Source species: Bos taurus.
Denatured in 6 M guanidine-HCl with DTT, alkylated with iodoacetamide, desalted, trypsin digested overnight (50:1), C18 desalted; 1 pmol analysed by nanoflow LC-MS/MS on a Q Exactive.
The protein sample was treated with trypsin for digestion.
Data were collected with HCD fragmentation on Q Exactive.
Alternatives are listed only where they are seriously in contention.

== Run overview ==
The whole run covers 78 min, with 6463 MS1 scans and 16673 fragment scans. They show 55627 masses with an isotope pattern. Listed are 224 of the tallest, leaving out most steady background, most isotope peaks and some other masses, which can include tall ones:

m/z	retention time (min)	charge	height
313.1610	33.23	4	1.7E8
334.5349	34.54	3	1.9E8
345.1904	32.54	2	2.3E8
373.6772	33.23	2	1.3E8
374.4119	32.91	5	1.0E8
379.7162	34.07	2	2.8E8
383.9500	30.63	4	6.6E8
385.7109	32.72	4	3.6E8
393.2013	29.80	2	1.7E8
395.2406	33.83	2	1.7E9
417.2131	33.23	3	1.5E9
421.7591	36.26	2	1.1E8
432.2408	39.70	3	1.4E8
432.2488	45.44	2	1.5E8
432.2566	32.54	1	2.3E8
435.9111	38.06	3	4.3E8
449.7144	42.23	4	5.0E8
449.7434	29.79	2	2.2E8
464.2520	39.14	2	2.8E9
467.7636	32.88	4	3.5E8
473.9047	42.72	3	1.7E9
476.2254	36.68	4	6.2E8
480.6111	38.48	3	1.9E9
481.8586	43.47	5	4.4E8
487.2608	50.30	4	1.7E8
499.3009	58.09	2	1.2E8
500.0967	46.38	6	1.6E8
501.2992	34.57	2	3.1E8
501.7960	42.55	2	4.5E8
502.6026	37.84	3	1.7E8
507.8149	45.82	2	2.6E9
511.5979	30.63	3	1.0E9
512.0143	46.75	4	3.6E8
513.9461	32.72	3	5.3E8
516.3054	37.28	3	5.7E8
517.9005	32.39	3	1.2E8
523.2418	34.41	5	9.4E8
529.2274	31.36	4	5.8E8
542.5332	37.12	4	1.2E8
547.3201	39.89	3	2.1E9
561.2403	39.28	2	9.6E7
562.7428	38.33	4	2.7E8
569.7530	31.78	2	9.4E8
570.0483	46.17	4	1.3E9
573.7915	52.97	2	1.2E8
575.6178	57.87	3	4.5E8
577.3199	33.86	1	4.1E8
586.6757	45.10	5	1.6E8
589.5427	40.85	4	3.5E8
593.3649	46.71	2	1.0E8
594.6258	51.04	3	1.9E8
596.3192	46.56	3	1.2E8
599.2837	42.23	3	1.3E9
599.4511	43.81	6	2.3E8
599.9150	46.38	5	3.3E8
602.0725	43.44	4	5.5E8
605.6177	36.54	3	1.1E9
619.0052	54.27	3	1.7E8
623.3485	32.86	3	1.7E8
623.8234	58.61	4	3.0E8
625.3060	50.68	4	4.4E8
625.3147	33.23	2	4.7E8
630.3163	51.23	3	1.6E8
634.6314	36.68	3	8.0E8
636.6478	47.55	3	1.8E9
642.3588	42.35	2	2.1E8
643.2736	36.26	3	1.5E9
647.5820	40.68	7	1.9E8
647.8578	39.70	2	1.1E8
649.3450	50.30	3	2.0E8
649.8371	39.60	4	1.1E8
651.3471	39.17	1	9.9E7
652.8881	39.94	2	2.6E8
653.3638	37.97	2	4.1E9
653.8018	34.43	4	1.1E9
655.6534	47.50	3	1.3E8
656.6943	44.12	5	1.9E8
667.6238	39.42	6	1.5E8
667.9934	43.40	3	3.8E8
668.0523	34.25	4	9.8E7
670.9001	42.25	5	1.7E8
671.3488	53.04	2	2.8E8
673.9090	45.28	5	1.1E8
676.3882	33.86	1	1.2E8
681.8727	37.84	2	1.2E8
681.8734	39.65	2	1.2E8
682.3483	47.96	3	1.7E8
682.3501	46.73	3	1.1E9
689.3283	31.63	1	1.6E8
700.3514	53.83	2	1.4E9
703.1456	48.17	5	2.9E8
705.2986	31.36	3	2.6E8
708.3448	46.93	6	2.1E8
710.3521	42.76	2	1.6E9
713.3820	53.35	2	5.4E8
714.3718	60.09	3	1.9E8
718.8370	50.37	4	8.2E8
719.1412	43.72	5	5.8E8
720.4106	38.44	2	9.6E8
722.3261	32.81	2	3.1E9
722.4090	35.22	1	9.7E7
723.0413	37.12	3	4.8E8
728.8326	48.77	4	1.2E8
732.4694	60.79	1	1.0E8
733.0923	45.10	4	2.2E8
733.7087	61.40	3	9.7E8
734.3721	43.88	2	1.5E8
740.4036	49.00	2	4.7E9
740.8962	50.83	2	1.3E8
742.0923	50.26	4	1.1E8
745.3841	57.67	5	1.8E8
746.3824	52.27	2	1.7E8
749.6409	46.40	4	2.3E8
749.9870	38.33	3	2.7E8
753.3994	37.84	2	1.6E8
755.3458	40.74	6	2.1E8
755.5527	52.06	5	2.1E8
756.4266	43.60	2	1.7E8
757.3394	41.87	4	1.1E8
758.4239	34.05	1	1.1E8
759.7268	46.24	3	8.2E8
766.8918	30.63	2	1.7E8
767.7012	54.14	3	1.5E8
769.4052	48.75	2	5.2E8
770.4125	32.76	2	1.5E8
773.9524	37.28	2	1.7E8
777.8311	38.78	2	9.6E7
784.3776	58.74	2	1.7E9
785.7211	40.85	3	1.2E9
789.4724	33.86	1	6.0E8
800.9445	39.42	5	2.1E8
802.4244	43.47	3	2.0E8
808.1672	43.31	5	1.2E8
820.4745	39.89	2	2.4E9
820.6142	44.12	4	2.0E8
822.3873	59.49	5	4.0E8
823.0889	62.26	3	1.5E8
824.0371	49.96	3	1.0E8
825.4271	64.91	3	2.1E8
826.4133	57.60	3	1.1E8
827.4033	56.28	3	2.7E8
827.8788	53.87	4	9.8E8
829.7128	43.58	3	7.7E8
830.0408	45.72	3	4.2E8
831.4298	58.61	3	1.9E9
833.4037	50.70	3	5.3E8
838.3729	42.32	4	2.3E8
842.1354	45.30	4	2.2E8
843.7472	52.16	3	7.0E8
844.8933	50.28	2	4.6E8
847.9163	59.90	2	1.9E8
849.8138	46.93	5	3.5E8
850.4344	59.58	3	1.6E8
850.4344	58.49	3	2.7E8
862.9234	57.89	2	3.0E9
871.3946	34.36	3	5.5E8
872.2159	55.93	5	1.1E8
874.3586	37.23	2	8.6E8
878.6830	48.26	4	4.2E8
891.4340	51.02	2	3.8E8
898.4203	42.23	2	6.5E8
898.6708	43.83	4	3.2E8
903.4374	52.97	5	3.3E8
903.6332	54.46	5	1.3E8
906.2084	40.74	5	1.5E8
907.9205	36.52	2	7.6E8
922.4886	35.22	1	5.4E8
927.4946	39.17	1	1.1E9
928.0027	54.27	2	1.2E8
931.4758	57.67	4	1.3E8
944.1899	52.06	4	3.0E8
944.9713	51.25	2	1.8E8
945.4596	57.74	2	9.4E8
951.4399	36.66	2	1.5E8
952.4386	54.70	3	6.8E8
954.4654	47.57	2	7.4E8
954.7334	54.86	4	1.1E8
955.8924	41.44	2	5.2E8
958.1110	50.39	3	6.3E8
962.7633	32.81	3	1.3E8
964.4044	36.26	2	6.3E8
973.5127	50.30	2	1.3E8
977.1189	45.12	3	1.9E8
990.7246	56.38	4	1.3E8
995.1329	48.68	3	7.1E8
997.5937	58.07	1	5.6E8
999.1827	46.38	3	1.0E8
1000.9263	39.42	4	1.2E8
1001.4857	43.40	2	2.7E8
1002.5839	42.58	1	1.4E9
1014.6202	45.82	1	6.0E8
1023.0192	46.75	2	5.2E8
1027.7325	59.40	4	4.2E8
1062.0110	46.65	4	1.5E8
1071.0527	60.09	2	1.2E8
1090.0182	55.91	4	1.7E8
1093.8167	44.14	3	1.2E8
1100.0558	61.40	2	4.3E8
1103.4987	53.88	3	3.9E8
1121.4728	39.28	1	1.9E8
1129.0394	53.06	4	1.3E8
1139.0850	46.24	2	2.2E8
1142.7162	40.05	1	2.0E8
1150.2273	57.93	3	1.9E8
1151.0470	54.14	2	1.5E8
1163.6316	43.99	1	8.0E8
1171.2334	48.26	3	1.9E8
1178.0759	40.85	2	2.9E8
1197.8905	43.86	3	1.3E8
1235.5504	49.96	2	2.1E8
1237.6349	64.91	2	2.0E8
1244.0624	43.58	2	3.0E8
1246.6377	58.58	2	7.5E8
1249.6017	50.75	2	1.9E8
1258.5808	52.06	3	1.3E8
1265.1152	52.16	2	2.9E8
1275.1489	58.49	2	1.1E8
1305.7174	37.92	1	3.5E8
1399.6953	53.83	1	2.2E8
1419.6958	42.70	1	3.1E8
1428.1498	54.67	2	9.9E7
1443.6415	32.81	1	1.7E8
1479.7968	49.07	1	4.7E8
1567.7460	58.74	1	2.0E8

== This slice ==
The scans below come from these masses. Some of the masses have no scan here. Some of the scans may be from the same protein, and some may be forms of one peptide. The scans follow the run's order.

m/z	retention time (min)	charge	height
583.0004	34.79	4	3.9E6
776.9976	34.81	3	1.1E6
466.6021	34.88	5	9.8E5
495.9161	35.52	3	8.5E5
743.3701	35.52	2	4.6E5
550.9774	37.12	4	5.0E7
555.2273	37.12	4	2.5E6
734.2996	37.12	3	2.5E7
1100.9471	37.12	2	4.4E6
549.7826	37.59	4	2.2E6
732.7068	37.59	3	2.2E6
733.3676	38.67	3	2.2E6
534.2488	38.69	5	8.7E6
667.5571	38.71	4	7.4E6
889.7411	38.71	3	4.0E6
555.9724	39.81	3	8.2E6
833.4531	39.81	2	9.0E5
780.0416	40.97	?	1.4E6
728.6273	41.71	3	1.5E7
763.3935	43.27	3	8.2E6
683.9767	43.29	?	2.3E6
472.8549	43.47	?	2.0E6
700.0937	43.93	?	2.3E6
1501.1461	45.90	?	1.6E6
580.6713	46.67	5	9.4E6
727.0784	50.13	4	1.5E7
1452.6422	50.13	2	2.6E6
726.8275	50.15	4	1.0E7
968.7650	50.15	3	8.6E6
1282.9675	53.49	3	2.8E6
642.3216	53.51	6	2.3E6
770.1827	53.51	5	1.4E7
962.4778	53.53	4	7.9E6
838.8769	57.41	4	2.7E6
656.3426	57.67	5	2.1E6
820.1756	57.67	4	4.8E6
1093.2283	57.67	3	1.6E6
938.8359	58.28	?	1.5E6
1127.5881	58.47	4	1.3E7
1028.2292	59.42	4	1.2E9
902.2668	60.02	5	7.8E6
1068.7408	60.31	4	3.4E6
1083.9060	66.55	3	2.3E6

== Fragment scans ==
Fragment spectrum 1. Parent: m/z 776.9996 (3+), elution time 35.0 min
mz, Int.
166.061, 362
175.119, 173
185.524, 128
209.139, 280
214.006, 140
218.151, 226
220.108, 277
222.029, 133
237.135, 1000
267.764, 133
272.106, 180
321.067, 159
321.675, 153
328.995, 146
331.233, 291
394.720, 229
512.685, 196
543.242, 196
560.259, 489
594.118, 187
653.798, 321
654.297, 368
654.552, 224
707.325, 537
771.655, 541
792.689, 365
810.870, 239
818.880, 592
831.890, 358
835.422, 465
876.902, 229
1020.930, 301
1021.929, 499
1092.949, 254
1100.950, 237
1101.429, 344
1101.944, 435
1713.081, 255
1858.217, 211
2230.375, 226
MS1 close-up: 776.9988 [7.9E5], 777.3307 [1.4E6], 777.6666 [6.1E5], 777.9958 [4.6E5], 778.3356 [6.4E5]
Peak identities: 175.119 (y1+), 560.259 (y4+), 707.325 (y5+), 835.422 (y6+), 818.880 (y13++), 1020.930 (y16++), 1100.950 (y17++), 543.242 (y4-NH3+), 272.106 (b2-NH3+)
ID: KC(+57.02)C(+57.02)EDGMRDNPMKFPC(+57.02)QR
Estimated probability: 90%

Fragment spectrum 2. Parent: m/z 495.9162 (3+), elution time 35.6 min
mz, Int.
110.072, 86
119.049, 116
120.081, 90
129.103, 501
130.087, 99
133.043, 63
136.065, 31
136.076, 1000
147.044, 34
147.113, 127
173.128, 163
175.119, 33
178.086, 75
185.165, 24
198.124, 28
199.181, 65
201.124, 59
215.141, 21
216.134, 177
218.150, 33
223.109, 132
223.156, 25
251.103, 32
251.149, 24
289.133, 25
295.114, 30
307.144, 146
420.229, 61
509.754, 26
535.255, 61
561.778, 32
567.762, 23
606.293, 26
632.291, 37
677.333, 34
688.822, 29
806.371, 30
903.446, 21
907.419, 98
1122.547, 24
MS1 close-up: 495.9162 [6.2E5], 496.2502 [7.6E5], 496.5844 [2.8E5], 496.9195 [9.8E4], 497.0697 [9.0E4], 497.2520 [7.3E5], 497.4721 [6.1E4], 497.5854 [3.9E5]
Peak identities: 147.113 (y1+), 307.144 (y2+), 420.229 (y3+), 535.255 (y4+), 606.293 (y5+), 677.333 (y6+), 806.371 (y7+), 907.419 (y8+), 1122.547 (y10+), 561.778 (y10++), 251.103 (b2+), 129.103 (y1-H2O+), 130.087 (y1-NH3+), 289.133 (y2-H2O+), 509.754 (y9-NH3++), 223.109 (a2+), 173.128 (int. SI-CO), 198.124 (int. SK-H2O), 201.124 (int. SI), 216.134 (int. SK), 133.043 (imm(C(cam))), 136.076 (imm(Y))
ID: YSISKTEAADLC(+57.02)K
Estimated probability: 99%

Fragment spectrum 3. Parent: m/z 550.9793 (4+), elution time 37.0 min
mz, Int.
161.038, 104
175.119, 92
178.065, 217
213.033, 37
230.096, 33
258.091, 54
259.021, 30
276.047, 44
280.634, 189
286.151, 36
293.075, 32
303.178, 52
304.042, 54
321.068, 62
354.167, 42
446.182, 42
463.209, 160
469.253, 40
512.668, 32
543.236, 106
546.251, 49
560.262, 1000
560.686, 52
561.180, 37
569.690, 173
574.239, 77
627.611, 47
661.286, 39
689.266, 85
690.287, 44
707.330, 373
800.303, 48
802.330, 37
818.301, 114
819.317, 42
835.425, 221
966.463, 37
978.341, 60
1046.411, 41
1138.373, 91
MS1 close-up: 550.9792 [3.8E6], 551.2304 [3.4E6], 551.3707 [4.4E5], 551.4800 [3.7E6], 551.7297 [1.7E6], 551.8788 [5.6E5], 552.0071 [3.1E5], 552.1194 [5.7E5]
Compared with scan 1, the neutral mass is about 128.09 Da lighter. The peaks in common include that scan's y1+, y4+, y5+ and y6+.
Peak identities: 175.119 (y1+), 303.178 (y2+), 463.209 (y3+), 560.262 (y4+), 280.634 (y4++), 707.330 (y5+), 354.167 (y5++), 835.425 (y6+), 966.463 (y7+), 546.251 (y13+++), 627.611 (y15+++), 321.068 (b2+), 512.668 (b8++), 1138.373 (b9+), 569.690 (b9++), 286.151 (y2-NH3+), 446.182 (y3-NH3+), 543.236 (y4-NH3+), 560.686 (b9-H2O++), 561.180 (b9-NH3++), 293.075 (a2+), 230.096 (int. PC(+57.02)-CO), 258.091 (int. PC(+57.02))
ID: C(+57.02)C(+57.02)EDGMRDNPMKFPC(+57.02)QR
Estimated probability: 99%

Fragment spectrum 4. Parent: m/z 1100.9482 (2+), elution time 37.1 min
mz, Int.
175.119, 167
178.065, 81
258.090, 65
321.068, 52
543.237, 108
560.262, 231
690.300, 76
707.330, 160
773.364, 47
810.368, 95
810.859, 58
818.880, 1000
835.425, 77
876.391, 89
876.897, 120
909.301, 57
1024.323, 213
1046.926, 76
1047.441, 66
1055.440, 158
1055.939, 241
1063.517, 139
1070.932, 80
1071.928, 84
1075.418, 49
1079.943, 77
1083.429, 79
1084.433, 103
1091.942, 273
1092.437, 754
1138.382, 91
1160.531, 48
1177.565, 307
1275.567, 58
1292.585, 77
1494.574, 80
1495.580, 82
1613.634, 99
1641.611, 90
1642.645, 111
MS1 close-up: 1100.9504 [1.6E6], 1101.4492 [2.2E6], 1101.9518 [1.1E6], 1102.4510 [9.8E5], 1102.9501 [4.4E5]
The same neutral mass as scan 3, in a different charge state and at about the same time. The peaks in common include that scan's b2+, b9+, y1+, y4+, y5+ and y6+.
Peak identities: 175.119 (y1+), 560.262 (y4+), 707.330 (y5+), 835.425 (y6+), 1063.517 (y8+), 1177.565 (y9+), 1292.585 (y10+), 818.880 (y13++), 876.391 (y14++), 321.068 (b2+), 909.301 (b7+), 1024.323 (b8+), 1138.382 (b9+), 1494.574 (b12+), 1641.611 (b13+), 543.237 (y4-NH3+), 690.300 (y5-NH3+), 1160.531 (y9-NH3+), 1275.567 (y10-NH3+), 810.368 (y13-NH3++), 1613.634 (a13+), 1091.942 (prec-H2O++), 1092.437 (prec-NH3++), 258.090 (int. PC(+57.02)), 876.897 (y14++ iso1), 1495.580 (b12+ iso1)
ID: C(+57.02)C(+57.02)EDGMRDNPMKFPC(+57.02)QR
Estimated probability: 99%

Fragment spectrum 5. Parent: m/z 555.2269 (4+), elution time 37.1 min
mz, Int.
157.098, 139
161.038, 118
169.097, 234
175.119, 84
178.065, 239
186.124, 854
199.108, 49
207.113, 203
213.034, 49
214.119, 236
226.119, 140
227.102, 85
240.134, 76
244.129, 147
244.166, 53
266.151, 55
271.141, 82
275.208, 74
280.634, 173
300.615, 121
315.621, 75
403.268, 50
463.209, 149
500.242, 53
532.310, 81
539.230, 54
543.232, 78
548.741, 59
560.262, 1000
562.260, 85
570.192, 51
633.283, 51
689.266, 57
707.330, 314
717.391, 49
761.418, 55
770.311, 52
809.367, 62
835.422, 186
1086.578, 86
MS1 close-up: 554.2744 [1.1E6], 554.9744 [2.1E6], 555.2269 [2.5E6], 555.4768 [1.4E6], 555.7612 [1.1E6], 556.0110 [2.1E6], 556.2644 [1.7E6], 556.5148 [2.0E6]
Peak identities: 175.119 (y1+), 463.209 (y3+), 560.262 (y4+), 280.634 (y4++), 707.330 (y5+), 835.422 (y6+), 543.232 (y4-NH3+)
ID: C(+57.02)C(+57.02)EDGMRDNPM(+15.99)KFPC(+57.02)QR selected as M+1
Estimated probability: 45%
Not ruled out: C(+57.02)C(+57.02)EDGM(+15.99)RDNPMKFPC(+57.02)QR selected as M+1, probability 35%; another sequence or form, probability 20%

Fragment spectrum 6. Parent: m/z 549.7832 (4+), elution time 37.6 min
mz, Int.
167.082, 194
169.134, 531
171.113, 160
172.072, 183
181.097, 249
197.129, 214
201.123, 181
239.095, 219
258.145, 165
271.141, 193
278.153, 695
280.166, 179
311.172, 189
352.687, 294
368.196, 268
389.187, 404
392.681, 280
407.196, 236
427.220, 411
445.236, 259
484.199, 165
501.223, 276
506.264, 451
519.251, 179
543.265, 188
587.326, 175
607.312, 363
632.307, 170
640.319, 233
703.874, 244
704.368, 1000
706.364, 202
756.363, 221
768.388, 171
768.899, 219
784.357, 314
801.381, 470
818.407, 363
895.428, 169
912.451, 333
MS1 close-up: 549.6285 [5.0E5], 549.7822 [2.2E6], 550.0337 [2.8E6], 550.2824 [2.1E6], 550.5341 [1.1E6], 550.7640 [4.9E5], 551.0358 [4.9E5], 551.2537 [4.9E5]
Peak identities: 278.153 (y2+), 407.196 (y3+), 506.264 (y4+), 607.312 (y5+), 704.368 (y6+), 352.687 (y6++), 818.407 (y7+), 501.223 (b4+), 784.357 (b6+), 392.681 (b6++), 912.451 (b7+), 640.319 (b11++), 427.220 (b11+++), 389.187 (y3-H2O+), 801.381 (y7-NH3+), 484.199 (b4-NH3+), 895.428 (b7-NH3+), 756.363 (a6+), 169.134 (int. PV-CO), 172.072 (int. NG), 197.129 (int. PV), 201.123 (int. TV), 271.141 (int. VNG), 311.172 (int. PVN), 368.196 (int. PVNG)
ID: C(+57.02)PSRPWKPVNGVNPTVEMK
Estimated probability: 99%

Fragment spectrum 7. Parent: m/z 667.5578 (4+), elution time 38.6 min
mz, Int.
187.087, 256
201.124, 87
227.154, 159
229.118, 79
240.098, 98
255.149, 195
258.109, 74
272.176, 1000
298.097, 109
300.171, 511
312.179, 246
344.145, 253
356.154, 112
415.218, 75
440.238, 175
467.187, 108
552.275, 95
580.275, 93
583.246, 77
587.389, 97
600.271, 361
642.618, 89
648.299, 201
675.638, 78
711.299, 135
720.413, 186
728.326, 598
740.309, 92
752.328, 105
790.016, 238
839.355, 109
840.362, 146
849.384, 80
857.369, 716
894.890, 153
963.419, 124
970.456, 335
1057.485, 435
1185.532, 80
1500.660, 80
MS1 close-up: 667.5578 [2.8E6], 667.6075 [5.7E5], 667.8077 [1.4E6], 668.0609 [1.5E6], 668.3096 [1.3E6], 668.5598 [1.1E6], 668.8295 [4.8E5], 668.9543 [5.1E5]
Peak identities: 312.179 (y2+), 440.238 (y3+), 600.271 (y4+), 728.326 (y5+), 857.369 (y6+), 970.456 (y7+), 1057.485 (y8+), 1185.532 (y9+), 1500.660 (y12+), 894.890 (y14++), 963.419 (y15++), 642.618 (y15+++), 675.638 (y16+++), 752.328 (y18+++), 790.016 (y19+++), 300.171 (b2+), 849.384 (b14++), 583.246 (y4-NH3+), 711.299 (y5-NH3+), 356.154 (y5-NH3++), 839.355 (y6-H2O+), 272.176 (a2+), 201.124 (int. SL), 229.118 (int. LD), 240.098 (int. EQ-H2O), 258.109 (int. EQ), 298.097 (int. HC(+57.02)), 344.145 (int. LDD), 467.187 (int. DDVH)
ID: IWLDDVHC(+57.02)KGEEQSLEQC(+57.02)QHR
Estimated probability: 99%

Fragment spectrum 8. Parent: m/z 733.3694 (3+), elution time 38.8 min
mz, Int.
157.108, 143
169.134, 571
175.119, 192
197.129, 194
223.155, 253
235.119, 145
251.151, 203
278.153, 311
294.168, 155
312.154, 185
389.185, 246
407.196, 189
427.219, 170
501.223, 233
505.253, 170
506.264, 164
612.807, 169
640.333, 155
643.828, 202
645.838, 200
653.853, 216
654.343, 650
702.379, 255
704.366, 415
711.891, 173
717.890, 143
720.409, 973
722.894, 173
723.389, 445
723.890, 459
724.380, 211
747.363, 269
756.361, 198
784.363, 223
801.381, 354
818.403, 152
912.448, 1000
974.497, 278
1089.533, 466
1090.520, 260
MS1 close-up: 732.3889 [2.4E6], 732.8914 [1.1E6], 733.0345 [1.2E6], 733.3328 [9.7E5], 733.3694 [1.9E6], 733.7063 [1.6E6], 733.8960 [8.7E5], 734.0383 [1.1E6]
Peak identities: 278.153 (y2+), 407.196 (y3+), 506.264 (y4+), 704.366 (y6+), 818.403 (y7+), 974.497 (y9+), 1089.533 (y10+), 501.223 (b4+), 784.363 (b6+), 912.448 (b7+), 505.253 (b8++), 747.363 (b13++), 389.185 (y3-H2O+), 801.381 (y7-NH3+), 756.361 (a6+), 312.154 (int. PVN(+0.98)), 427.219 (int. PTVE)
ID: C(+57.02)PSRPWKPVN(+0.98)GVNPTVEMK selected as M+1
Estimated probability: 90%

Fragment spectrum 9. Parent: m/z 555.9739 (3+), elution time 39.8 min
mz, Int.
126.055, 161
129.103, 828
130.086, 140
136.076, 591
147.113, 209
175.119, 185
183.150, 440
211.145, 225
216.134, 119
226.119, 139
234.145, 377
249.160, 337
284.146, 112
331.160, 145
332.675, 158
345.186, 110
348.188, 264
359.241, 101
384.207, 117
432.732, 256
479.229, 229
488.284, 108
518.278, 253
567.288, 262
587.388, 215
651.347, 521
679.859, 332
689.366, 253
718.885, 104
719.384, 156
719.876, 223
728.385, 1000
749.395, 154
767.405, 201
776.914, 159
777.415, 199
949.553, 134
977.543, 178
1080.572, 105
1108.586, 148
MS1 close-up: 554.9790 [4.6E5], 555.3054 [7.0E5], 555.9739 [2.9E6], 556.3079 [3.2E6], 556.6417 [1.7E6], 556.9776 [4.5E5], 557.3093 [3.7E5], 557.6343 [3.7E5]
Peak identities: 147.113 (y1+), 234.145 (y2+), 348.188 (y3+), 479.229 (y4+), 689.366 (y6+), 345.186 (y6++), 679.859 (y12++), 728.385 (y13++), 776.914 (y14++), 518.278 (y14+++), 211.145 (b2+), 977.543 (b9+), 129.103 (y1-H2O+), 130.086 (y1-NH3+), 216.134 (y2-H2O+), 331.160 (y3-NH3+), 719.384 (y13-H2O++), 719.876 (y13-NH3++), 651.347 (b12-NH3++), 183.150 (a2+), 949.553 (a9+), 567.288 (int. PPRTD), 777.415 (y14++ iso1)
ID: IPPPRTDISPLMNSK
Estimated probability: 99%

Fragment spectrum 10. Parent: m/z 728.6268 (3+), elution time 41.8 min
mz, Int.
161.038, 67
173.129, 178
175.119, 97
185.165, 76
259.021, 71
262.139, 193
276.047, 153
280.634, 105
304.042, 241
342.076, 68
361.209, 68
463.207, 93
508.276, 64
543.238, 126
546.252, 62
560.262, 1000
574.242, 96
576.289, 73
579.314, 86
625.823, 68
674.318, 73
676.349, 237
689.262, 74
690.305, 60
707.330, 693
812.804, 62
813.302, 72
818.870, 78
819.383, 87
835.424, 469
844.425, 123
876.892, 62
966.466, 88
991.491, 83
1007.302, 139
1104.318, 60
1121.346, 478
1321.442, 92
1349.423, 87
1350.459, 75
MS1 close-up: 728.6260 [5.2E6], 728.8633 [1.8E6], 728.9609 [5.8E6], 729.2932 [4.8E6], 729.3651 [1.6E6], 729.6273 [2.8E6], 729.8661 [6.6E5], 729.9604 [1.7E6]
Peak identities: -
ID: unassigned

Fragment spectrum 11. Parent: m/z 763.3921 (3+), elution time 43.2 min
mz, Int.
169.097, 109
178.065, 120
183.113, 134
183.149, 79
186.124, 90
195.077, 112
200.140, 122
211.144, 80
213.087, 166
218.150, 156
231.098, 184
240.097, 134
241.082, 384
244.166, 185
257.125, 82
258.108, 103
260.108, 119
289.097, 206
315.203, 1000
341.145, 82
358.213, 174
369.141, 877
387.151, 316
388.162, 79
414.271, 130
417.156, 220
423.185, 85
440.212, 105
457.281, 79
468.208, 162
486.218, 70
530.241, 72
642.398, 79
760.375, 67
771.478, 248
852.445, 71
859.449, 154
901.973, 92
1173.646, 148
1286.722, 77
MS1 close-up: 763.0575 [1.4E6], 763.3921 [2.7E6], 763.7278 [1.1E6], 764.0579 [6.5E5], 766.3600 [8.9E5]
Peak identities: 218.150 (y2+), 315.203 (y3+), 414.271 (y4+), 771.478 (y7+), 1173.646 (y11+), 1286.722 (y12+), 387.151 (b3+), 486.218 (b4+), 200.140 (y2-H2O+), 241.082 (b2-H2O+), 369.141 (b3-H2O+), 468.208 (b4-H2O+), 231.098 (a2+), 169.097 (int. PA), 183.149 (int. PI-CO), 186.124 (int. GK), 211.144 (int. PI), 240.097 (int. EQ-H2O), 257.125 (int. QQ), 258.108 (int. EQ), 260.108 (int. VC(+57.02)), 289.097 (int. C(+57.02)Q), 358.213 (int. PIF), 388.162 (int. VC(+57.02)Q), 417.156 (int. C(+57.02)QQ), 457.281 (int. PIFV), 530.241 (int. C(+57.02)QQL)
ID: EEQVVC(+57.02)QQLGC(+57.02)GKPIFVPAK selected as M+1
Estimated probability: 35%
Not ruled out: EEQVVC(+57.02)Q(+0.98)QLGC(+57.02)GKPIFVPAK, probability 30%; EEQVVC(+57.02)QQ(+0.98)LGC(+57.02)GKPIFVPAK, probability 25%

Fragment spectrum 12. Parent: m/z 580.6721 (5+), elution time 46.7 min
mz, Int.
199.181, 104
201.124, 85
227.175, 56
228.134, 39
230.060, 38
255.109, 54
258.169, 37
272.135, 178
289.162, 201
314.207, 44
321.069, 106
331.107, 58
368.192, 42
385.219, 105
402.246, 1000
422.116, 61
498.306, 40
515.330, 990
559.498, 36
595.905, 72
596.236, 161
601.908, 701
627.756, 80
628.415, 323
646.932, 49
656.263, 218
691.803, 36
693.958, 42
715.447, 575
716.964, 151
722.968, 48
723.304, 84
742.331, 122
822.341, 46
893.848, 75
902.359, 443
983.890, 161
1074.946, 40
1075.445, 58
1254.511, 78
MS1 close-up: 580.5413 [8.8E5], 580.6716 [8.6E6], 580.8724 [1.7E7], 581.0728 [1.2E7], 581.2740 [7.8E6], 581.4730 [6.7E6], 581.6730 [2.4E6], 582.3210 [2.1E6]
Peak identities: -
ID: no confident match

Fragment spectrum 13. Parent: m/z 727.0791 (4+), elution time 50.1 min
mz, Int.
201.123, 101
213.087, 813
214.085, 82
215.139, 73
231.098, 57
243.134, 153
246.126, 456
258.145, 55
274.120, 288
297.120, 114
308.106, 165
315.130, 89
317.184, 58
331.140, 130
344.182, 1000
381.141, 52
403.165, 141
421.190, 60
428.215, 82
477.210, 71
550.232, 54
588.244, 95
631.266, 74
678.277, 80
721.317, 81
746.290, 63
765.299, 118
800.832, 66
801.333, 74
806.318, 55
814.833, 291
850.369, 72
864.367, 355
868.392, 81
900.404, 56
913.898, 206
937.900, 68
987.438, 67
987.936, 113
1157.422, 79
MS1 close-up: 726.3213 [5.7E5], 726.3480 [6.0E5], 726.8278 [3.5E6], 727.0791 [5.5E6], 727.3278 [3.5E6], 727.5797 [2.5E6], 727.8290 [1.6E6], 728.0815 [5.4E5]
Peak identities: 344.182 (y3+), 274.120 (b2+), 331.140 (b3+), 631.266 (b5+), 746.290 (b6+), 1157.422 (b9+), 765.299 (b12++), 814.833 (b13++), 864.367 (b14++), 913.898 (b15++), 987.438 (b16++), 806.318 (b13-NH3++), 246.126 (a2+), 213.087 (int. PD), 215.139 (int. LE-CO), 243.134 (int. LE), 258.145 (int. KE), 297.120 (int. EGQ-H2O), 308.106 (int. FC(+57.02)), 315.130 (int. EGQ), 403.165 (int. C(+57.02)LE), 421.190 (int. FC(+57.02)L), 428.215 (int. LEGQ), 550.232 (int. FC(+57.02)LE), 987.936 (b16++ iso1)
ID: SWGYHDC(+57.02)NHKEDVVVFC(+57.02)LEGQPDI selected as M+1
Estimated probability: 90%

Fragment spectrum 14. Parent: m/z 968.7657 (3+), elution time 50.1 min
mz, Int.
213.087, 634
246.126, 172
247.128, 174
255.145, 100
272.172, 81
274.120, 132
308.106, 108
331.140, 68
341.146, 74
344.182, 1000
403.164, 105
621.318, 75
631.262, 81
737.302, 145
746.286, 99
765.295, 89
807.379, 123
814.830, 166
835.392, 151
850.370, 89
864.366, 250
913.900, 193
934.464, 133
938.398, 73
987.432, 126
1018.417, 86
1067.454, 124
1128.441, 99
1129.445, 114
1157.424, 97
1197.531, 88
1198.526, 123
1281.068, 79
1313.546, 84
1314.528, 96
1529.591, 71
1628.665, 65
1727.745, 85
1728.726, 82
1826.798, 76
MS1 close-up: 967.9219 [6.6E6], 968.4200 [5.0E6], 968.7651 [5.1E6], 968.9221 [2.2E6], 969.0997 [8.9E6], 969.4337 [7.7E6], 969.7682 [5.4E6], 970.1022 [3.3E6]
Peak identities: 247.128 (y2+), 344.182 (y3+), 274.120 (b2+), 331.140 (b3+), 631.262 (b5+), 746.286 (b6+), 1157.424 (b9+), 1529.591 (b12+), 765.295 (b12++), 1628.665 (b13+), 814.830 (b13++), 1727.745 (b14+), 864.366 (b14++), 1826.798 (b15+), 913.900 (b15++), 987.432 (b16++), 1067.454 (b17++), 1281.068 (b21++), 934.464 (y16-NH3++), 1197.531 (y20-NH3++), 246.126 (a2+), 213.087 (int. PD), 308.106 (int. FC(+57.02)), 341.146 (int. QPD), 403.164 (int. C(+57.02)LE)
ID: SWGYHDC(+57.02)NHKEDVVVFC(+57.02)LEGQPDI
Estimated probability: 99%

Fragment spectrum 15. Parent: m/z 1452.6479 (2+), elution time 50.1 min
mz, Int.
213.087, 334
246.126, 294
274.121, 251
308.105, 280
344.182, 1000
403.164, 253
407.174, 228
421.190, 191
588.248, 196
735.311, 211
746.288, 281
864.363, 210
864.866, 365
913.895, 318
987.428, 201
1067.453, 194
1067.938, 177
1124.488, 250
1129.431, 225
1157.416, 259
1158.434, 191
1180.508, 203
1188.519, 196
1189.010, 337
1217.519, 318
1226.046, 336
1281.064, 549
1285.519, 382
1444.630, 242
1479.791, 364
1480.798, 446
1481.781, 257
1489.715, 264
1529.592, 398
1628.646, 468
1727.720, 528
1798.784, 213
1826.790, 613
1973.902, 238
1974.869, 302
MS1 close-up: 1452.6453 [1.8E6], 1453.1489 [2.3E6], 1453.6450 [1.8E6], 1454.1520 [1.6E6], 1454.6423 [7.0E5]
The same neutral mass as scan 14, at another charge and at about the same time. The peaks in common include that scan's b14+, b14++, b15+, b15++, b16++, b17++, b21++ and y3+.
Peak identities: 344.182 (y3+), 274.121 (b2+), 746.288 (b6+), 1157.416 (b9+), 1285.519 (b10+), 1529.592 (b12+), 1628.646 (b13+), 1727.720 (b14+), 864.363 (b14++), 1826.790 (b15+), 913.895 (b15++), 987.428 (b16++), 1067.453 (b17++), 1188.519 (b19++), 1281.064 (b21++), 246.126 (a2+), 1129.431 (a9+), 1798.784 (a15+), 213.087 (int. PD), 308.105 (int. FC(+57.02)), 403.164 (int. C(+57.02)LE), 407.174 (int. WGY), 421.190 (int. FC(+57.02)L), 864.866 (b14++ iso1)
ID: SWGYHDC(+57.02)NHKEDVVVFC(+57.02)LEGQPDI
Estimated probability: 99%

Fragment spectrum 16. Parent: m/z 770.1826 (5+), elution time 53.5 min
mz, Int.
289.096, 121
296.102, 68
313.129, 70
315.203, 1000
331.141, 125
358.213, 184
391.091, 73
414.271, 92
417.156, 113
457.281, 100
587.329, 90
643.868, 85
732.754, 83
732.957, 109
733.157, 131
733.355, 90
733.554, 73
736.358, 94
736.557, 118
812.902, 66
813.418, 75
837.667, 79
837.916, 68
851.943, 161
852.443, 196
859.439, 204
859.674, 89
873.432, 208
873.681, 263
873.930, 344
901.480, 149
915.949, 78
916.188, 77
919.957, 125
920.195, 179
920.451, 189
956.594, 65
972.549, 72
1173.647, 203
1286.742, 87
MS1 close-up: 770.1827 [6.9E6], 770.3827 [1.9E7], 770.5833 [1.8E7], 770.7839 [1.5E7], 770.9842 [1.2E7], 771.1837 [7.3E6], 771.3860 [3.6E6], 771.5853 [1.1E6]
Peak identities: 315.203 (y3+), 414.271 (y4+), 956.594 (y9+), 1173.647 (y11+), 587.329 (y11++), 1286.742 (y12+), 643.868 (y12++), 851.943 (y15++), 901.480 (y16++), 313.129 (int. WGS-H2O), 331.141 (int. WGS), 358.213 (int. PIF), 391.091 (int. C(+57.02)DD), 417.156 (int. C(+57.02)QQ), 457.281 (int. PIFV), 852.443 (y15++ iso1)
ID: GIWGSVC(+57.02)DDGWAKKEEQVVC(+57.02)QQLGC(+57.02)GKPIFVPAK
Estimated probability: 60%
Not ruled out: another sequence or form, probability 40%

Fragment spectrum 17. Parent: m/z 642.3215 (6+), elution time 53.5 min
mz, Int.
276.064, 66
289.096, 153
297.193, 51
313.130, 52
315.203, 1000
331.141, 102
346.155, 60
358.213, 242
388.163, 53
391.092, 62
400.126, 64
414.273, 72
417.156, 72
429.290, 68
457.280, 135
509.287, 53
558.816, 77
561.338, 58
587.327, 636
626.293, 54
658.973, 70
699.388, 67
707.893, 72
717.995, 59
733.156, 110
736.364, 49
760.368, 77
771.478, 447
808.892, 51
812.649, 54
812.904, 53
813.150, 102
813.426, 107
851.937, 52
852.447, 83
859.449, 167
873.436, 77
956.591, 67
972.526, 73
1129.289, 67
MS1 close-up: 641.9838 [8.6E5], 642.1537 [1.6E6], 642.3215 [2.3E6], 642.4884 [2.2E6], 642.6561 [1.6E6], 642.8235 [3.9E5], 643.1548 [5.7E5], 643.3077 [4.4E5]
Peak identities: 315.203 (y3+), 414.273 (y4+), 561.338 (y5+), 771.478 (y7+), 956.591 (y9+), 558.816 (y10++), 587.327 (y11++), 707.893 (y13++), 851.937 (y15++), 297.193 (y3-H2O+), 699.388 (y13-NH3++), 276.064 (int. C(+57.02)D), 289.096 (int. C(+57.02)Q), 313.130 (int. WGS-H2O), 331.141 (int. WGS), 346.155 (int. C(+57.02)GK), 358.213 (int. PIF), 388.163 (int. VC(+57.02)Q), 391.092 (int. C(+57.02)DD), 417.156 (int. C(+57.02)QQ), 457.280 (int. AKKE)
ID: GIWGSVC(+57.02)DDGWAKKEEQVVC(+57.02)QQLGC(+57.02)GKPIFVPAK selected as M+2
Estimated probability: 85%
Not ruled out: another sequence or form, probability 15%

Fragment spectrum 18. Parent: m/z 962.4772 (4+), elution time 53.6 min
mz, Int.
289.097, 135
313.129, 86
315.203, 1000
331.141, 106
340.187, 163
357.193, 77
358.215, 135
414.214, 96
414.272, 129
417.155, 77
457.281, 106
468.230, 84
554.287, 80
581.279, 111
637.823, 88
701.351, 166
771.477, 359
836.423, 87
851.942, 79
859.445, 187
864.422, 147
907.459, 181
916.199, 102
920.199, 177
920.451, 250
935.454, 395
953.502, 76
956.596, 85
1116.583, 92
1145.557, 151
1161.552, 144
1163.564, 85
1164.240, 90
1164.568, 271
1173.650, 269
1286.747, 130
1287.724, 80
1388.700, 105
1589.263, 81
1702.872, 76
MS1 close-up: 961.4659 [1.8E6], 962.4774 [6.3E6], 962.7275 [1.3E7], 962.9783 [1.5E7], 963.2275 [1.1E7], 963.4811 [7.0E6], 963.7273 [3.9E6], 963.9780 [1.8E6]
Peak identities: 315.203 (y3+), 414.272 (y4+), 771.477 (y7+), 956.596 (y9+), 1173.650 (y11+), 1702.872 (y15+), 851.942 (y15++), 1164.240 (y31+++), 357.193 (b3+), 414.214 (b4+), 313.129 (int. WGS-H2O), 331.141 (int. WGS), 358.215 (int. PIF), 417.155 (int. C(+57.02)QQ), 457.281 (int. AKKE), 1164.568 (y31+++ iso1)
ID: GIWGSVC(+57.02)DDGWAKKEEQVVC(+57.02)QQLGC(+57.02)GKPIFVPAK
Estimated probability: 90%

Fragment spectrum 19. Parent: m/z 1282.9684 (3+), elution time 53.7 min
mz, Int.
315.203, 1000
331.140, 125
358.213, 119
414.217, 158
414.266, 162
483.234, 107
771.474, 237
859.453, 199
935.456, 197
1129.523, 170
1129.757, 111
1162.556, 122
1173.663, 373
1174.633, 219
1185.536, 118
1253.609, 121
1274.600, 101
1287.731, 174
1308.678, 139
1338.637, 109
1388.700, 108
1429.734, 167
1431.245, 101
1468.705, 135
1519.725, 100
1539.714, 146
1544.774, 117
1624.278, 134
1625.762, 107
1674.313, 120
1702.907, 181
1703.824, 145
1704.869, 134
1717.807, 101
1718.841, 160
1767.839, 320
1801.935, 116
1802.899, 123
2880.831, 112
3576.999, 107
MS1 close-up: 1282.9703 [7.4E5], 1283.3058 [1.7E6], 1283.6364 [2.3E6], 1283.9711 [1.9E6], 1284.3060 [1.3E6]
Same neutral mass as scan 18, at another charge and at about the same time. Recurring here: scan 18's b4+, y3+, y4+, y7+, y11+ and y15+.
Peak identities: 315.203 (y3+), 414.266 (y4+), 771.474 (y7+), 1173.663 (y11+), 1702.907 (y15+), 1801.935 (y16+), 1624.278 (y28++), 414.217 (b4+), 483.234 (b5-H2O+), 331.140 (int. WGS), 358.213 (int. PIF)
ID: GIWGSVC(+57.02)DDGWAKKEEQVVC(+57.02)QQLGC(+57.02)GKPIFVPAK
Estimated probability: 60%
Not ruled out: another sequence or form, probability 40%

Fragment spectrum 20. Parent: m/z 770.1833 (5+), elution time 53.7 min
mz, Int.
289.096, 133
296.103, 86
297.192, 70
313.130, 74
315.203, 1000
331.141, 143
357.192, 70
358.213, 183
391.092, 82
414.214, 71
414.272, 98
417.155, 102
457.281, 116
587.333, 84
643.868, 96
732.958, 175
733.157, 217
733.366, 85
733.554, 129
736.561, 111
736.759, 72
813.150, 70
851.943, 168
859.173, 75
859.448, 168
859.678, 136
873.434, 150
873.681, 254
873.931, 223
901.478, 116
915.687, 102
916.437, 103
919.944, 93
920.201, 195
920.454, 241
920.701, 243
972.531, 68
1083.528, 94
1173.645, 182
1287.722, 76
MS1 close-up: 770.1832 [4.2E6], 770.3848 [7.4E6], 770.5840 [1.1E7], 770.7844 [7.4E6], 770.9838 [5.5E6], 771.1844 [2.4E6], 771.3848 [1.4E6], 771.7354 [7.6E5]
The same neutral mass as scan 18, in a different charge state and at about the same time. Shared peaks include scan 18's b3+, b4+, y3+, y4+, y11+ and y15++.
Peak identities: 315.203 (y3+), 414.272 (y4+), 1173.645 (y11+), 587.333 (y11++), 643.868 (y12++), 851.943 (y15++), 901.478 (y16++), 357.192 (b3+), 414.214 (b4+), 297.192 (y3-H2O+), 313.130 (int. WGS-H2O), 331.141 (int. WGS), 358.213 (int. PIF), 391.092 (int. C(+57.02)DD), 417.155 (int. C(+57.02)QQ), 457.281 (int. AKKE)
ID: GIWGSVC(+57.02)DDGWAKKEEQVVC(+57.02)QQLGC(+57.02)GKPIFVPAK
Estimated probability: 60%
Not ruled out: another sequence or form, probability 40%

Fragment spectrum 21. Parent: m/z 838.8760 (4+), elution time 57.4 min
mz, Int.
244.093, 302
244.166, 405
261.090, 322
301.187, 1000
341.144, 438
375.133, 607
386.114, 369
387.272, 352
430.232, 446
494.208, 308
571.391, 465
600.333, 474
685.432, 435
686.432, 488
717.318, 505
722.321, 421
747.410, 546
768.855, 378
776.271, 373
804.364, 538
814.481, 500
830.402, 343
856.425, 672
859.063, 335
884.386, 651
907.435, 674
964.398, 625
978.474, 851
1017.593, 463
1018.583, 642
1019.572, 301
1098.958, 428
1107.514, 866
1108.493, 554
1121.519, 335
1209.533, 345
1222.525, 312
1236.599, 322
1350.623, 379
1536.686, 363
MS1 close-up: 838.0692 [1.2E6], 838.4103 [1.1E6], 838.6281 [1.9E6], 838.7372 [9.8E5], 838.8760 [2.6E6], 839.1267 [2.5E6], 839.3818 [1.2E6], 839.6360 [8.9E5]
Peak identities: -
ID: not identified

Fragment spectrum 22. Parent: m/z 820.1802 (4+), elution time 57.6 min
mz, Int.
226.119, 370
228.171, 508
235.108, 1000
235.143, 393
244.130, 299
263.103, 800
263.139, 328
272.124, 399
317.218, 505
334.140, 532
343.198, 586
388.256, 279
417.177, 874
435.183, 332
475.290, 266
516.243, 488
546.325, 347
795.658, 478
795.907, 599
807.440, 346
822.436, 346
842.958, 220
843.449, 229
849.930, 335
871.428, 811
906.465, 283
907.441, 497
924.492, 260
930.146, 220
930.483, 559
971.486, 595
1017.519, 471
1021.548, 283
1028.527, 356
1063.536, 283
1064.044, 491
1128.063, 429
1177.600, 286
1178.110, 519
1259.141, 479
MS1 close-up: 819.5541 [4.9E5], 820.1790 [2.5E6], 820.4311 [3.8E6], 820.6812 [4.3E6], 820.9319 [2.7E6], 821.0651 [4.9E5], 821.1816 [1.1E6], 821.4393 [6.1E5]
Peak identities: 317.218 (y3+), 388.256 (y4+), 475.290 (y5+), 546.325 (y6+), 822.436 (y8+), 1021.548 (y10+), 849.930 (y16++), 907.441 (y17++), 971.486 (y18++), 1063.536 (y20++), 1128.063 (y21++), 1177.600 (y22++), 1259.141 (y23++), 906.465 (y25+++), 930.146 (y26+++), 1017.519 (y28+++), 228.171 (b2+), 343.198 (b3+), 924.492 (b8+), 235.108 (int. DF-CO), 235.143 (int. VY-CO), 244.130 (int. KD), 263.103 (int. DF), 263.139 (int. VY), 334.140 (int. DFA), 930.483 (y26+++ iso1), 1064.044 (y20++ iso1), 1178.110 (y22++ iso1)
ID: VKDFATVYVEAIKDSGRDYVAQFEASALGK
Estimated probability: 99%

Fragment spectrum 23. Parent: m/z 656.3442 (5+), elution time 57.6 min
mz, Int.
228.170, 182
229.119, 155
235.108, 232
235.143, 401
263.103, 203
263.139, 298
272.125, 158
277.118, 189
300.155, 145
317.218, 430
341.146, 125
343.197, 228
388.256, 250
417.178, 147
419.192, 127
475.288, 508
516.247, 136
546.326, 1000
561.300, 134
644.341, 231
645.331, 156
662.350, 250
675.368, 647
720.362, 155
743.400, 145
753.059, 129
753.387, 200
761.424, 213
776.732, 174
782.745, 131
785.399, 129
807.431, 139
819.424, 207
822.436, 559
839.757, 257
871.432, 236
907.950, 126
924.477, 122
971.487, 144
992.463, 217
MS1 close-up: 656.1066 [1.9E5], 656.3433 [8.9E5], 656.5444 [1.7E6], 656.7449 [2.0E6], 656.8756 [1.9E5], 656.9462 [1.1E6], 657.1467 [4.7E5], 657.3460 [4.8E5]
The same neutral mass as scan 22, at another charge and at about the same time. Recurring here: scan 22's b3+, b8+, y3+, y4+, y5+, y6+, y8+ and y18++.
Peak identities: 317.218 (y3+), 388.256 (y4+), 475.288 (y5+), 546.326 (y6+), 675.368 (y7+), 822.436 (y8+), 971.487 (y18++), 785.399 (y22+++), 839.757 (y23+++), 228.170 (b2+), 343.197 (b3+), 561.300 (b5+), 662.350 (b6+), 761.424 (b7+), 924.477 (b8+), 753.059 (b20+++), 776.732 (b21+++), 819.424 (b22+++), 644.341 (b6-H2O+), 645.331 (b6-NH3+), 743.400 (b7-H2O+), 229.119 (int. VE), 235.108 (int. DF-CO), 235.143 (int. VY-CO), 263.103 (int. DF), 263.139 (int. VY), 277.118 (int. FE), 300.155 (int. VEA), 753.387 (b20+++ iso1)
ID: VKDFATVYVEAIKDSGRDYVAQFEASALGK
Estimated probability: 99%

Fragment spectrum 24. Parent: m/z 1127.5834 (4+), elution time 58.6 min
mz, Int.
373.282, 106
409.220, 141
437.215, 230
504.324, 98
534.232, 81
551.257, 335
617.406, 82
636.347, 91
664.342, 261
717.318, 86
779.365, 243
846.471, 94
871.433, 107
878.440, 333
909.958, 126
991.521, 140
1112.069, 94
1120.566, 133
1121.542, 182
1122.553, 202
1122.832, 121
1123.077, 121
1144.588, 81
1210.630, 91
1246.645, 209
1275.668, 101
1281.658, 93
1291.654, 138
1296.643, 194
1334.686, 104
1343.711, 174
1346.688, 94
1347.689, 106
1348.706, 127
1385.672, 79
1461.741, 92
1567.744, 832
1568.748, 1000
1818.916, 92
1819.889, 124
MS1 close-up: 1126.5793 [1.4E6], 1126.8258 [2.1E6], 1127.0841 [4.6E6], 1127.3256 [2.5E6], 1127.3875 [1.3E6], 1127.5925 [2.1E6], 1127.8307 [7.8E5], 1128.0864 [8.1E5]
Peak identities: -
ID: none found

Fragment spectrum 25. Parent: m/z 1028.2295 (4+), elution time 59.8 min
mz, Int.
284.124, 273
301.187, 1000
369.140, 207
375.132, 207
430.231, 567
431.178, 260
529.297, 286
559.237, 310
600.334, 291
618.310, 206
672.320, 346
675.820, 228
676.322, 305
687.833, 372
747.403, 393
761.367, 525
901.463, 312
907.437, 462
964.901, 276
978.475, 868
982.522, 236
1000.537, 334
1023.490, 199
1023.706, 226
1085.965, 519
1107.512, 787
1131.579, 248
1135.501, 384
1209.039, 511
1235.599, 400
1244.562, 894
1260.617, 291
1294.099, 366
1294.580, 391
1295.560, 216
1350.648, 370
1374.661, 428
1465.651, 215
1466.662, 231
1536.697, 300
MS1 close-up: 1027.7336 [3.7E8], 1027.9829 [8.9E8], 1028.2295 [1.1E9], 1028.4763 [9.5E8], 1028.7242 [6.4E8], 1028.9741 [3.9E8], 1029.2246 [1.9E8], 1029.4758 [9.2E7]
Peak identities: -
ID: unidentified
Several fragments fit a peptide of similar m/z: ATEEQLKTVMENFVAFVDKC(+57.02)C(+57.02)AADDKEAC(+57.02)FAVEGPK, charge 4, m/z 1027.73; its peaks: 301.187 (y3+), 430.231 (y4+), 431.178 (b4+), 529.297 (y5+), 559.237 (b5+), 600.334 (y6+), 672.320 (b6+), 747.403 (y7+), 901.463 (b8+), 907.437 (y8+), 978.475 (y9+), 1000.537 (b9+), 1107.512 (y10+), 1260.617 (b11+), 1374.661 (b12+), 1536.697 (y14+)

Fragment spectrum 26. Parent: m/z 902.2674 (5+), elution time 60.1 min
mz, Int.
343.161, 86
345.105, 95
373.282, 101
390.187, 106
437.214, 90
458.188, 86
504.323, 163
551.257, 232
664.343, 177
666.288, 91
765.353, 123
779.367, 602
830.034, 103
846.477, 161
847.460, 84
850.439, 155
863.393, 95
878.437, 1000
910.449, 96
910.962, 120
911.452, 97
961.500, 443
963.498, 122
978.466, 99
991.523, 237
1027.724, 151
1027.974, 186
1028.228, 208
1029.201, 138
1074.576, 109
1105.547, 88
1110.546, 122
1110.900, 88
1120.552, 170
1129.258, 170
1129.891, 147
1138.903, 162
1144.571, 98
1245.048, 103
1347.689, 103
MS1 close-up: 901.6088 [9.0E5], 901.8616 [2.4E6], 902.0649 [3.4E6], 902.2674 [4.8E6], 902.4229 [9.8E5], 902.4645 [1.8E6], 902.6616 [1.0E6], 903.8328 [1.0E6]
Peak identities: -
ID: not identified

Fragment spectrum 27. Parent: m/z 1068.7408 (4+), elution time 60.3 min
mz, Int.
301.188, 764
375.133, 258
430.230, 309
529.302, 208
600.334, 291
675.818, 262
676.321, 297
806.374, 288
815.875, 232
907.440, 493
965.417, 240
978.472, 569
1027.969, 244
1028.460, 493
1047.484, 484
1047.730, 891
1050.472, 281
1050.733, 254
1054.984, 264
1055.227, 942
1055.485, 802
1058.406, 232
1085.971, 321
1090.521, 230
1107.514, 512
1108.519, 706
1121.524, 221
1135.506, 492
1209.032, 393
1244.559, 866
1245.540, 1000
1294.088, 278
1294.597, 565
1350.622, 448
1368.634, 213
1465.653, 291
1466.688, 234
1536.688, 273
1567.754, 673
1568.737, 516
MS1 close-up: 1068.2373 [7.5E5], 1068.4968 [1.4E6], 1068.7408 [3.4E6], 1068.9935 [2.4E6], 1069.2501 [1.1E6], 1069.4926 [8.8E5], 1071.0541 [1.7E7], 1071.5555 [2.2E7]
Peak identities: 965.417 (y18++), 1294.088 (y23++), 1536.688 (y28++), 676.321 (b7+), 1027.969 (b20++), 1294.597 (y23++ iso1)
ID: TEGSTTVSLPHSAMSPVQDEERDSGKEQGPTHGHGWDHGK selected as M+3
Estimated probability: 60%
Not ruled out: another sequence or form, probability 40%

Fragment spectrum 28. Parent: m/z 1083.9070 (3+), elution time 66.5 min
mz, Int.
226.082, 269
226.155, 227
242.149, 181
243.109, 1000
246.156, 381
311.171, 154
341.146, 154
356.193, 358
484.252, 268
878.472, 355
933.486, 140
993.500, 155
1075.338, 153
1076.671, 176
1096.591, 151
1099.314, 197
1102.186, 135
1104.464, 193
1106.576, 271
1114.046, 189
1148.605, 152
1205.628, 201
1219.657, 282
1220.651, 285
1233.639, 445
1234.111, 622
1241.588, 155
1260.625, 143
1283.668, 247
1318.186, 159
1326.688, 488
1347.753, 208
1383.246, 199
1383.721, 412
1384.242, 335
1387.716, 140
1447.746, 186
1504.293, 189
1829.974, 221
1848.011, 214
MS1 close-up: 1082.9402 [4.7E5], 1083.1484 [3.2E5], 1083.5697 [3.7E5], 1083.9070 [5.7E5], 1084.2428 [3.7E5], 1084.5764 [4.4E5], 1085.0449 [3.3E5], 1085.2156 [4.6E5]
Peak identities: 246.156 (y2+), 878.472 (y7+), 993.500 (y8+), 1106.576 (y9+), 1219.657 (y10+), 1347.753 (y11+), 1148.605 (y19++), 1205.628 (y20++), 1234.111 (y21++), 1283.668 (y22++), 1383.721 (y24++), 1447.746 (y25++), 1504.293 (y26++), 243.109 (b2+), 356.193 (b3+), 484.252 (b4+), 1829.974 (y15-H2O+), 1318.186 (y23-H2O++), 226.082 (b2-NH3+), 242.149 (int. QL), 1220.651 (y10+ iso1)
ID: NQLQLSVGNAMFVQ(+0.98)EELKLLDKFIEDAR
Estimated probability: 40%
Not ruled out: NQLQLSVGN(+0.98)AMFVQEELKLLDKFIEDAR, probability 20%; NQLQLSVGNAMFVQEELKLLDKFIEDAR selected as M+1, probability 20%; another sequence or form, probability 20%

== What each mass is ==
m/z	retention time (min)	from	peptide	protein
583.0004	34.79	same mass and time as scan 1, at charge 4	KC(+57.02)C(+57.02)EDGMRDNPMKFPC(+57.02)QR	C3
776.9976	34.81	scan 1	KC(+57.02)C(+57.02)EDGMRDNPMKFPC(+57.02)QR	C3
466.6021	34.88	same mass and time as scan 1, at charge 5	KC(+57.02)C(+57.02)EDGMRDNPMKFPC(+57.02)QR	C3
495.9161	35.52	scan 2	YSISKTEAADLC(+57.02)K	CD44
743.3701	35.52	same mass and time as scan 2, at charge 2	YSISKTEAADLC(+57.02)K	CD44
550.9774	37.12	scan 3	C(+57.02)C(+57.02)EDGMRDNPMKFPC(+57.02)QR	C3
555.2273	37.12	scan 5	C(+57.02)C(+57.02)EDGMRDNPM(+15.99)KFPC(+57.02)QR selected as M+1 (site uncertain)	C3
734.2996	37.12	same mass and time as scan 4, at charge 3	C(+57.02)C(+57.02)EDGMRDNPMKFPC(+57.02)QR	C3
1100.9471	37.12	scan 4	C(+57.02)C(+57.02)EDGMRDNPMKFPC(+57.02)QR	C3
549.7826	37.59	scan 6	C(+57.02)PSRPWKPVNGVNPTVEMK	KNG2 (or a close relative)
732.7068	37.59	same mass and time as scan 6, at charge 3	C(+57.02)PSRPWKPVNGVNPTVEMK	KNG2 (or a close relative)
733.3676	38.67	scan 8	C(+57.02)PSRPWKPVN(+0.98)GVNPTVEMK selected as M+1	KNG2 (or a close relative)
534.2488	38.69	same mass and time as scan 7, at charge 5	IWLDDVHC(+57.02)KGEEQSLEQC(+57.02)QHR	CD5L
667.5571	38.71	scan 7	IWLDDVHC(+57.02)KGEEQSLEQC(+57.02)QHR	CD5L
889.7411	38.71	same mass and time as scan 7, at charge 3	IWLDDVHC(+57.02)KGEEQSLEQC(+57.02)QHR	CD5L
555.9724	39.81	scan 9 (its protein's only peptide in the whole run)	IPPPRTDISPLMNSK	SRGN (rests on one peptide)
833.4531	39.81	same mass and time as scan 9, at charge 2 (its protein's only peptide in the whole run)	IPPPRTDISPLMNSK	SRGN (rests on one peptide)
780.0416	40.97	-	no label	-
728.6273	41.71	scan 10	no label	-
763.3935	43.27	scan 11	EEQVVC(+57.02)QQLGC(+57.02)GKPIFVPAK selected as M+1 (uncertain)	CD5L
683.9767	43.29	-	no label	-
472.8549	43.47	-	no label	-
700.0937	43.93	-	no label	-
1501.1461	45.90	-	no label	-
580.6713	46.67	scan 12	no label	-
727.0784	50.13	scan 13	SWGYHDC(+57.02)NHKEDVVVFC(+57.02)LEGQPDI selected as M+1	CD5L
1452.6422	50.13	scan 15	SWGYHDC(+57.02)NHKEDVVVFC(+57.02)LEGQPDI	CD5L
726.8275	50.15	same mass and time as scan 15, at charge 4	SWGYHDC(+57.02)NHKEDVVVFC(+57.02)LEGQPDI	CD5L
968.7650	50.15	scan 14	SWGYHDC(+57.02)NHKEDVVVFC(+57.02)LEGQPDI	CD5L
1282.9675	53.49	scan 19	GIWGSVC(+57.02)DDGWAKKEEQVVC(+57.02)QQLGC(+57.02)GKPIFVPAK (uncertain)	CD5L, if the peptide is right
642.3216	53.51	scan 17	GIWGSVC(+57.02)DDGWAKKEEQVVC(+57.02)QQLGC(+57.02)GKPIFVPAK selected as M+2	CD5L
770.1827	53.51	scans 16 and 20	GIWGSVC(+57.02)DDGWAKKEEQVVC(+57.02)QQLGC(+57.02)GKPIFVPAK (uncertain)	CD5L, if the peptide is right
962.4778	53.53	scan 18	GIWGSVC(+57.02)DDGWAKKEEQVVC(+57.02)QQLGC(+57.02)GKPIFVPAK	CD5L
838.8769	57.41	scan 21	no label	-
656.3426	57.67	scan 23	VKDFATVYVEAIKDSGRDYVAQFEASALGK	APOA1
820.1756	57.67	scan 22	VKDFATVYVEAIKDSGRDYVAQFEASALGK	APOA1
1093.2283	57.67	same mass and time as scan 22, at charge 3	VKDFATVYVEAIKDSGRDYVAQFEASALGK	APOA1
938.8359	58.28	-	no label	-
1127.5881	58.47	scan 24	no label	-
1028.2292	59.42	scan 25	no label	-
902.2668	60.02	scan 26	no label	-
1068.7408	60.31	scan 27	TEGSTTVSLPHSAMSPVQDEERDSGKEQGPTHGHGWDHGK selected as M+3 (uncertain)	KNG2 (or a close relative), if the peptide is right
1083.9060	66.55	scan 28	NQLQLSVGNAMFVQ(+0.98)EELKLLDKFIEDAR (modification uncertain)	SERPINA3-3 (or a close relative)

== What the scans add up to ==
- Scans 1, 3, 4 and 5: 2 peptides of Complement C3 (C3, Q2UVX4). These scans cover residues 690-707 of its 1661 residues.
- Scans 7, 11, 13, 14, 15, 17 and 18: 4 peptides of CD5 molecule like (CD5L, A6QNW7). These scans cover residues 362-395 and 407-451 of its 451 residues. Scans 16, 19 and 20 may belong here too.